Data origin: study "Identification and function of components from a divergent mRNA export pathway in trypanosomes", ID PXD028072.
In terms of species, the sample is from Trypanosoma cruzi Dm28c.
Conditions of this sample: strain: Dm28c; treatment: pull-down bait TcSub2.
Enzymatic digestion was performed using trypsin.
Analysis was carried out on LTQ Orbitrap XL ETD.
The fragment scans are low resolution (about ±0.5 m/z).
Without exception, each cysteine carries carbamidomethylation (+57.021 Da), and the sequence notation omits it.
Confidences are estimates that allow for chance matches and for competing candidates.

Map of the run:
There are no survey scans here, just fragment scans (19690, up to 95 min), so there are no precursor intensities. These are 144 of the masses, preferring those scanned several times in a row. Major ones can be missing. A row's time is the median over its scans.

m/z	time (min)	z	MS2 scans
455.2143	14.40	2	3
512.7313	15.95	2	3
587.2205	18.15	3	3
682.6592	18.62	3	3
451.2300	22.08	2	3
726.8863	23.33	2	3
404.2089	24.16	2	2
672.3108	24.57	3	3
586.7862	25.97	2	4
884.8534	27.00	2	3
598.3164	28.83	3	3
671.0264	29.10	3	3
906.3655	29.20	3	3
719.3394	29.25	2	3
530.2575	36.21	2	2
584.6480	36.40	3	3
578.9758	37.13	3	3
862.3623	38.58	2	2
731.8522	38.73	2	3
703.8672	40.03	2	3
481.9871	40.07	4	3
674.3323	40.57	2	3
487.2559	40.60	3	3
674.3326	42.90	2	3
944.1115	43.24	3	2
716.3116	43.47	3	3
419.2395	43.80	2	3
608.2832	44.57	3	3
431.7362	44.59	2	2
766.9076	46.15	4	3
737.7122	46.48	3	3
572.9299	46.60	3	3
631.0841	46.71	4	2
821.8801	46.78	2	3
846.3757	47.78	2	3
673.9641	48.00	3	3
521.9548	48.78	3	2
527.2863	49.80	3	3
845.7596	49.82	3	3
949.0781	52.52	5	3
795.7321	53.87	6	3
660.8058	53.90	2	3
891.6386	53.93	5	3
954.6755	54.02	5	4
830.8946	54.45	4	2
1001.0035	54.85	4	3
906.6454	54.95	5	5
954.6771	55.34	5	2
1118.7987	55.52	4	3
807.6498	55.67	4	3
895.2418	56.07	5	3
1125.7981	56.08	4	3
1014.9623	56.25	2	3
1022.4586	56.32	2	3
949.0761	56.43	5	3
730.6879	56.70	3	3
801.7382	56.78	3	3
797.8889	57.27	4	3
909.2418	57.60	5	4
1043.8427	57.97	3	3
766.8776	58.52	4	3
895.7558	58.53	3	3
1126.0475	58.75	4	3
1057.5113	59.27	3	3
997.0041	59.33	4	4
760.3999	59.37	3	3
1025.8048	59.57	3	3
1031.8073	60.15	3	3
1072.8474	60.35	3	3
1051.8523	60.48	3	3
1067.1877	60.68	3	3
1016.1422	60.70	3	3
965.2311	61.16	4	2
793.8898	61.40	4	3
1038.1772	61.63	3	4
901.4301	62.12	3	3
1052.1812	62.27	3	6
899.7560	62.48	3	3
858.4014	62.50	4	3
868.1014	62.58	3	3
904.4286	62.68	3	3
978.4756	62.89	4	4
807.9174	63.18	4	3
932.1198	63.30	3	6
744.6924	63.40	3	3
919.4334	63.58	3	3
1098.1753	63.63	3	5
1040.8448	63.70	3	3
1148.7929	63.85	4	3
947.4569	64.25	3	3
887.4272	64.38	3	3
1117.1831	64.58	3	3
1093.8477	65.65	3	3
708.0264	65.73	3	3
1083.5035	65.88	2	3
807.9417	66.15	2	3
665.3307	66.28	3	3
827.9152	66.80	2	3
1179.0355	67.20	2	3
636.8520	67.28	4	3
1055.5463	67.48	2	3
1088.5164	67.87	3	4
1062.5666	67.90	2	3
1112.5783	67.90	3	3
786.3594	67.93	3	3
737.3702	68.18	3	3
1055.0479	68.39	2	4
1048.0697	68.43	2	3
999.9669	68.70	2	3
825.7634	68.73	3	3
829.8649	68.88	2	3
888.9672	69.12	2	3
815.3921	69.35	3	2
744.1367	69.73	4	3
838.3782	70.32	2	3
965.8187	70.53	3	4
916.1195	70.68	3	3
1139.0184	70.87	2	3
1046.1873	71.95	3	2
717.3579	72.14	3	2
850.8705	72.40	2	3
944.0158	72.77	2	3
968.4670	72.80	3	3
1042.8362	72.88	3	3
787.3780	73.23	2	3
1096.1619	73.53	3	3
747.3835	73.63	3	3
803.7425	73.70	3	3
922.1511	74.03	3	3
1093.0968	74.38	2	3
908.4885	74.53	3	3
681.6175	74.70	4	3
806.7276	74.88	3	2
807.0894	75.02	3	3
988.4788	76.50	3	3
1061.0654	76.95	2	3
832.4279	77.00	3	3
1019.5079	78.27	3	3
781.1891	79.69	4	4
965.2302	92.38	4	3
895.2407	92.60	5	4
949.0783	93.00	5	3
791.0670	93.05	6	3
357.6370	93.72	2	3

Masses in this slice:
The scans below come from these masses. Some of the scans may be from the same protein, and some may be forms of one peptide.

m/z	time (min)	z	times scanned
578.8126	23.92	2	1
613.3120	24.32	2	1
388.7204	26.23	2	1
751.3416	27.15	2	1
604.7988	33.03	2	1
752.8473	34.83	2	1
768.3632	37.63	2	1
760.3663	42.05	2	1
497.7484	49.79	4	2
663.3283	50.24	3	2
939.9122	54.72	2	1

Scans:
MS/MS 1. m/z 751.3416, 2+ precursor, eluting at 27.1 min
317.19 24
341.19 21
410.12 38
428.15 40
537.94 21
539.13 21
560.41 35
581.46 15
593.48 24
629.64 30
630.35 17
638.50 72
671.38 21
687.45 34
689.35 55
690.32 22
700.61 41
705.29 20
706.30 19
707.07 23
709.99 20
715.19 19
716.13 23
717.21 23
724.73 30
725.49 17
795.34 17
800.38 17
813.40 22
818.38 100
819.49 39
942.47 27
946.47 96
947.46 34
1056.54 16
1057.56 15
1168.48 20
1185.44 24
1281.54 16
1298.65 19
Shortlist: {"[Gln->pyro-Glu]-QDNSQKEENEIGK": "high"}
From: a variant or close relative of Uncharacterized protein (C3747_45g243, A0A2V2WXX6)
Assignments:
* 317.19 = y_3+
* 341.19 = b_3+
* 410.12 = b_4-H2O+
* 428.15 = b_4+
* 537.94 = y_9++
* 560.41 = y_5+
* 581.46 = y_10++
* 593.48 = b_10++
* 638.50 = y_11++
* 671.38 = y_6-H2O+
* 689.35 = y_6+
* 690.32 = y_6+ isotope
* 795.34 = b_7-H2O+
* 800.38 = y_7-H2O+
* 813.40 = b_7+
* 818.38 = y_7+
* 819.49 = y_7+ isotope
* 942.47 = b_8+
* 946.47 = y_8+
* 947.46 = y_8+ isotope
* 1056.54 = y_9-H2O+ or b_9+
* 1168.48 = b_10-NH3+
* 1185.44 = b_10+
* 1281.54 = b_11-NH3+
* 1298.65 = b_11+

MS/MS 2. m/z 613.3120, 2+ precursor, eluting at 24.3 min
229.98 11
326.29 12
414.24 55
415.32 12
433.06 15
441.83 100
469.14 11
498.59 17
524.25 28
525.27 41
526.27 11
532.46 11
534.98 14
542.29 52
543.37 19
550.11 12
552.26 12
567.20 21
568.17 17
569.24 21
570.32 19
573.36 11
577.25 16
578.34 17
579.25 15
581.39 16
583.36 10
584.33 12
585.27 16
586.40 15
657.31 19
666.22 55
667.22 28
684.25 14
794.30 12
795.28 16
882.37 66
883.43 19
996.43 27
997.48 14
Shortlist: {"QTNPQDQPAVK": "high"}
From: a variant or close relative of Uncharacterized protein (C3747_45g243, A0A2V2WXX6)
Assignments:
* 229.98 = b_2+
* 414.24 = y_4+
* 415.32 = y_4+ isotope
* 441.83 = y_8++
* 525.27 = y_5-NH3+
* 526.27 = y_5-NH3+ isotope
* 542.29 = y_5+
* 543.37 = y_5+ isotope
* 552.26 = b_5-NH3+
* 569.24 = b_5+
* 657.31 = y_6+
* 666.22 = b_6-H2O+
* 684.25 = b_6+
* 794.30 = b_7-H2O+
* 795.28 = b_7-NH3+
* 882.37 = y_8+
* 883.43 = y_8+ isotope
* 996.43 = y_9+
* 997.48 = y_9+ isotope

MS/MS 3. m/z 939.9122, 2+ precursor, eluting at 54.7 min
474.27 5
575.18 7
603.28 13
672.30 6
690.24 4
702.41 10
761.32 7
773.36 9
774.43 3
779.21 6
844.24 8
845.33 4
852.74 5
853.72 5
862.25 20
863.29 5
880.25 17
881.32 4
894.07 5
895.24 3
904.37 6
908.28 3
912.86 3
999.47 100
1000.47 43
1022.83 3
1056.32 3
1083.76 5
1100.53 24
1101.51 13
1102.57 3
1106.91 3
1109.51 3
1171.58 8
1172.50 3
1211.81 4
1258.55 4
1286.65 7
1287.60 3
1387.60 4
Shortlist: {"ECSDTDATPEAVEWIR": "high"}
From: a variant or close relative of Uncharacterized protein (C3747_45g243, A0A2V2WXX6)
Assignments:
* 474.27 = y_3+
* 575.18 = b_5-H2O+
* 603.28 = y_4+
* 690.24 = b_6-H2O+
* 702.41 = y_5+
* 761.32 = b_7-H2O+
* 773.36 = y_6+
* 774.43 = y_6+ isotope
* 779.21 = b_7+
* 862.25 = b_8-H2O+
* 863.29 = b_8-H2O+ isotope
* 880.25 = b_8+
* 881.32 = b_8+ isotope
* 999.47 = y_8+
* 1000.47 = y_8+ isotope
* 1100.53 = y_9+
* 1101.51 = y_9+ isotope
* 1171.58 = y_10+
* 1172.50 = y_10+ isotope
* 1258.55 = b_12-H2O+
* 1286.65 = y_11+
* 1287.60 = y_11+ isotope
* 1387.60 = y_12+

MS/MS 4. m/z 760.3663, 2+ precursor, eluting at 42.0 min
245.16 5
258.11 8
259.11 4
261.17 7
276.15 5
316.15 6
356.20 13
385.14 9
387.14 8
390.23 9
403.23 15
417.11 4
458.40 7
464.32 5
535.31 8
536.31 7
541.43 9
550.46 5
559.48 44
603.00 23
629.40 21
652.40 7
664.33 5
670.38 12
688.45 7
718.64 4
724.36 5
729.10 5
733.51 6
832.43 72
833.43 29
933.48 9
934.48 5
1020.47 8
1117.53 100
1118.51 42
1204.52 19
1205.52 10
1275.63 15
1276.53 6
Shortlist: {"MLASPSTPAEAASMR": "high"}
From: a variant or close relative of Uncharacterized protein (C3747_45g243, A0A2V2WXX6)
Assignments:
* 245.16 = b_2+
* 316.15 = b_3+
* 385.14 = b_4-H2O+
* 403.23 = b_4+
* 458.40 = y_9-H2O++
* 464.32 = y_4+
* 535.31 = y_5+
* 550.46 = y_11-H2O++
* 559.48 = y_11++
* 603.00 = y_12++
* 629.40 = y_13-H2O++
* 664.33 = y_6+
* 670.38 = b_7-H2O+
* 688.45 = b_7+
* 832.43 = y_8+
* 833.43 = y_8+ isotope
* 933.48 = y_9+
* 934.48 = y_9+ isotope
* 1020.47 = y_10+
* 1117.53 = y_11+
* 1118.51 = y_11+ isotope
* 1204.52 = y_12+
* 1205.52 = y_12+ isotope
* 1275.63 = y_13+
* 1276.53 = y_13+ isotope

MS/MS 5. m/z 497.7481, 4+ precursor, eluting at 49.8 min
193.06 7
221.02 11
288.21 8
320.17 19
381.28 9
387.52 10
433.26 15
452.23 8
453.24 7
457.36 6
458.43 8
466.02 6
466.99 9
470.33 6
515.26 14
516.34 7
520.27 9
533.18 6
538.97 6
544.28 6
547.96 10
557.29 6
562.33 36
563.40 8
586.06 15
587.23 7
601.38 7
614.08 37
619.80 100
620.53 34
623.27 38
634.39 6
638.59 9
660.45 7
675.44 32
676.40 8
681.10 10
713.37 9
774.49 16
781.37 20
Shortlist: {"MTRPAADVDHLFTSAMPK": "high"}
From: a variant or close relative of Uncharacterized protein (C3747_45g243, A0A2V2WXX6)
Assignments:
* 452.23 = b_12+++
* 470.33 = b_9-H2O++
* 515.26 = y_5-H2O+ or b_14+++
* 533.18 = y_5+
* 547.96 = b_10++
* 557.29 = b_5+
* 586.06 = y_16+++
* 619.80 = y_17+++
* 623.27 = y_11++
* 634.39 = y_6+
* 681.10 = y_12++
* 781.37 = y_7+

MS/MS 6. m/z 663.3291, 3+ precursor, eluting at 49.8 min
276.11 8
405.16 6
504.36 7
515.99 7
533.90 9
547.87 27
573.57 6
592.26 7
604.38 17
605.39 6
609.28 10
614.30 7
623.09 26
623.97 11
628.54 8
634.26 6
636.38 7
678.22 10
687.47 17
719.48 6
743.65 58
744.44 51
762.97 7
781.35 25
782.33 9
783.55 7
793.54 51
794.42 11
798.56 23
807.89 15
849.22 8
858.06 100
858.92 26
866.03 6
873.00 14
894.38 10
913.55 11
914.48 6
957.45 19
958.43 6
The same neutral mass as scan 5, at another charge and at about the same time. The peaks in common include that scan's b_10++, y_6+ and y_7+.
Shortlist: {"MTRPAADVDHLFTSAMPK": "fairly high"}
From: a variant or close relative of Uncharacterized protein (C3747_45g243, A0A2V2WXX6)
Assignments:
* 547.87 = b_10++
* 604.38 = b_11++
* 628.54 = b_6+
* 634.26 = y_6+
* 678.22 = b_12++
* 719.48 = b_13-H2O++
* 762.97 = b_14-H2O++
* 781.35 = y_7+
* 782.33 = y_7+ isotope
* 798.56 = b_15-H2O++
* 873.00 = b_16++
* 894.38 = y_8+
* 957.45 = b_9+
* 958.43 = b_9+ isotope

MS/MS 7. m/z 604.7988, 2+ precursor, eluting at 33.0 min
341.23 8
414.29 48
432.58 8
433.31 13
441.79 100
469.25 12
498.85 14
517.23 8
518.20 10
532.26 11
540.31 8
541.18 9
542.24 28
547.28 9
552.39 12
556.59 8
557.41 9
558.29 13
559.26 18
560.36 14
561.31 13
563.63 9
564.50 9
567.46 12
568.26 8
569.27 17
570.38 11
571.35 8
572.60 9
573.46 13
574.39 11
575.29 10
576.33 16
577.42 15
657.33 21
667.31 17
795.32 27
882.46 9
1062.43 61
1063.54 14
Compared with scan 2, the neutral mass is about 17.03 Da lighter. The peaks in common include that scan's y_4+, y_5+, y_6+, y_8+ and y_8++. Shifted by that mass: scan 2's b_6+ to 667.31.
Shortlist: {"[Gln->pyro-Glu]-QTNPQDQPAVK": "high"}
From: a variant or close relative of Uncharacterized protein (C3747_45g243, A0A2V2WXX6)
Assignments:
* 414.29 = y_4+
* 432.58 = y_8-H2O++
* 441.79 = y_8++
* 498.85 = y_9++
* 542.24 = y_5+
* 657.33 = y_6+
* 667.31 = b_6+
* 795.32 = b_7+
* 882.46 = y_8+
* 1062.43 = b_10+
* 1063.54 = b_10+ isotope

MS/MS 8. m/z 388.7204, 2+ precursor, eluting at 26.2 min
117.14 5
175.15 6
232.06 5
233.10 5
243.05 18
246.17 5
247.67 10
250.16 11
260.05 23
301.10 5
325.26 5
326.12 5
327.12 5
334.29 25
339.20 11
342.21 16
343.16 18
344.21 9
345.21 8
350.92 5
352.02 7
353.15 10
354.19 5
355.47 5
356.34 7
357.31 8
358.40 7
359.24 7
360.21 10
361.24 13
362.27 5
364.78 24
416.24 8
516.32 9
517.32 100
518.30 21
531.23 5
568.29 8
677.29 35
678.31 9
Shortlist: {"VCTAVVK": "fairly high"}
From: a variant or close relative of Uncharacterized protein (C3747_45g243, A0A2V2WXX6)
Assignments:
* 232.06 = a_2+
* 243.05 = b_2-NH3+
* 246.17 = y_2+
* 250.16 = y_5-H2O++
* 260.05 = b_2+
* 339.20 = y_6++
* 343.16 = b_3-H2O+
* 345.21 = y_3+
* 361.24 = b_3+
* 416.24 = y_4+
* 517.32 = y_5+
* 518.30 = y_5+ isotope
* 531.23 = b_5+
* 677.29 = y_6+
* 678.31 = y_6+ isotope

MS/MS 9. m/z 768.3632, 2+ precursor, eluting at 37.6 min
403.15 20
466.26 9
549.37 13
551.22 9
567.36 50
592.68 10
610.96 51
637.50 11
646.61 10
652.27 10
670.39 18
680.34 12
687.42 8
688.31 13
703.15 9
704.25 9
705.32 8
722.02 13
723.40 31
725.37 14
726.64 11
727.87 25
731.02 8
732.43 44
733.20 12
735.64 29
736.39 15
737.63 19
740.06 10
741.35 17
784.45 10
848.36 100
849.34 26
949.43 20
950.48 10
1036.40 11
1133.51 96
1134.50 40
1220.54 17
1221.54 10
Compared with scan 4, the neutral mass is about 15.99 Da heavier. Recurring here: that scan's b_4+ and b_7+. Shifted by that mass: scan 4's y_5+ to 551.22, y_6+ to 680.34, y_8+ to 848.36, y_9+ to 949.43, y_10+ to 1036.40.
Shortlist: {"MLASPSTPAEAASM[Oxidation]R": "high"}
From: a variant or close relative of Uncharacterized protein (C3747_45g243, A0A2V2WXX6)
Assignments:
* 403.15 = b_4+
* 551.22 = y_5+
* 567.36 = y_11++
* 610.96 = y_12++
* 670.39 = b_7-H2O+
* 680.34 = y_6+
* 688.31 = b_7+
* 848.36 = y_8+
* 849.34 = y_8+ isotope
* 949.43 = y_9+
* 950.48 = y_9+ isotope
* 1036.40 = y_10+
* 1133.51 = y_11+
* 1134.50 = y_11+ isotope
* 1220.54 = y_12+
* 1221.54 = y_12+ isotope

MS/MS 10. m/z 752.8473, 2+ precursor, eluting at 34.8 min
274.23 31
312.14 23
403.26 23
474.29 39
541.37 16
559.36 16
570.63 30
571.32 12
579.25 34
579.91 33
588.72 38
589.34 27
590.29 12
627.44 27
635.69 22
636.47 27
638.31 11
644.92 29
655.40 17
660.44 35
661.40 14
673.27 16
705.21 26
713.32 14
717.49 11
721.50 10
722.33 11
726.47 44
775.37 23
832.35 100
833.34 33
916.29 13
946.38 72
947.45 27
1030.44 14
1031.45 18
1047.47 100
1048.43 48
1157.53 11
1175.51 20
Shortlist: {"DTLQTNGDADAEVR": "high"}
From: a variant or close relative of Uncharacterized protein (C3747_45g243, A0A2V2WXX6)
Assignments:
* 274.23 = y_2+
* 312.14 = b_3-H2O+
* 403.26 = y_3+
* 474.29 = y_4+
* 541.37 = b_5-H2O+
* 559.36 = b_5+
* 571.32 = y_5-H2O+
* 588.72 = y_11++
* 589.34 = y_5+
* 590.29 = y_5+ isotope
* 644.92 = y_12++
* 655.40 = b_6-H2O+
* 660.44 = y_6+
* 661.40 = y_6+ isotope
* 673.27 = b_6+
* 713.32 = b_7-NH3+
* 775.37 = y_7+
* 832.35 = y_8+
* 833.34 = y_8+ isotope
* 916.29 = b_9+
* 946.38 = y_9+
* 947.45 = y_9+ isotope
* 1030.44 = y_10-NH3+
* 1031.45 = b_10+
* 1047.47 = y_10+
* 1048.43 = y_10+ isotope
* 1157.53 = y_11-H2O+
* 1175.51 = y_11+

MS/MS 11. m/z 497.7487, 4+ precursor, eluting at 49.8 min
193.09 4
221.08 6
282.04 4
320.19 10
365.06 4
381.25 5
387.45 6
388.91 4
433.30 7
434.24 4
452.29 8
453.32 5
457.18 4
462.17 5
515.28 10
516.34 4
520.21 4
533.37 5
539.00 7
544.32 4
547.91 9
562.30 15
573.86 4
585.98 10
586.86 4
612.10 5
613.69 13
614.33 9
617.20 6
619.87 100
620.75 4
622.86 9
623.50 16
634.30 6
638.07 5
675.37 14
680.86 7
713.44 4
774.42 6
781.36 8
Same neutral mass as scan 6, in a different charge state and at about the same time. The peaks in common include that scan's b_10++, y_6+ and y_7+.
Shortlist: {"MTRPAADVDHLFTSAMPK": "high"}
From: a variant or close relative of Uncharacterized protein (C3747_45g243, A0A2V2WXX6)
Assignments:
* 515.28 = y_5-H2O+ or b_14+++
* 533.37 = y_5+
* 547.91 = b_10++
* 573.86 = y_10++
* 585.98 = y_16+++
* 619.87 = y_17+++
* 623.50 = y_11++
* 634.30 = y_6+
* 680.86 = y_12++
* 781.36 = y_7+

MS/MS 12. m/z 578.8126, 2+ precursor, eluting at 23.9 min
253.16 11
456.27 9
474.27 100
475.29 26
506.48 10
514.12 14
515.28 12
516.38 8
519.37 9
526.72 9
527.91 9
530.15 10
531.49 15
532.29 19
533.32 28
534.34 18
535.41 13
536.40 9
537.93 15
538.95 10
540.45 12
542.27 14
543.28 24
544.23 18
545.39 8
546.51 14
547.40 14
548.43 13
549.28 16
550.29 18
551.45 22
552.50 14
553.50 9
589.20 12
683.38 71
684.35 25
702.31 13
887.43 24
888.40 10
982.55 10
Shortlist: {"LRGQLDGNAGR": "high"}
From: a variant or close relative of Uncharacterized protein (C3747_45g243, A0A2V2WXX6)
Assignments:
* 253.16 = b_2-NH3+
* 474.27 = y_5+
* 475.29 = y_5+ isotope
* 550.29 = b_5-H2O+
* 589.20 = y_6+
* 683.38 = b_6+
* 702.31 = y_7+
* 887.43 = y_9+
* 888.40 = y_9+ isotope
* 982.55 = b_10+

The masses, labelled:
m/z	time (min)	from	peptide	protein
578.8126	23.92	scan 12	LRGQLDGNAGR	a variant or close relative of Uncharacterized protein (A0A2V2WXX6)
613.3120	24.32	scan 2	QTNPQDQPAVK	a variant or close relative of Uncharacterized protein (A0A2V2WXX6)
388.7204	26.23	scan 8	VCTAVVK	a variant or close relative of Uncharacterized protein (A0A2V2WXX6)
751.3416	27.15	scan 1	[Gln->pyro-Glu]-QDNSQKEENEIGK	a variant or close relative of Uncharacterized protein (A0A2V2WXX6)
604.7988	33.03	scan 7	[Gln->pyro-Glu]-QTNPQDQPAVK	a variant or close relative of Uncharacterized protein (A0A2V2WXX6)
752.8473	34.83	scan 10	DTLQTNGDADAEVR	a variant or close relative of Uncharacterized protein (A0A2V2WXX6)
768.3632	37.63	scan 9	MLASPSTPAEAASM[Oxidation]R	a variant or close relative of Uncharacterized protein (A0A2V2WXX6)
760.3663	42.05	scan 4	MLASPSTPAEAASMR	a variant or close relative of Uncharacterized protein (A0A2V2WXX6)
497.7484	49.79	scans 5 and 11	MTRPAADVDHLFTSAMPK	a variant or close relative of Uncharacterized protein (A0A2V2WXX6)
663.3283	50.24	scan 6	MTRPAADVDHLFTSAMPK	a variant or close relative of Uncharacterized protein (A0A2V2WXX6)
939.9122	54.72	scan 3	ECSDTDATPEAVEWIR	a variant or close relative of Uncharacterized protein (A0A2V2WXX6)

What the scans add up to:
- Scans 1, 2, 3, 4, 5, 6, 7, 8, 9, 10, 11 and 12: 8 peptides of Uncharacterized protein (C3747_45g243, A0A2V2WXX6) or of its close relatives.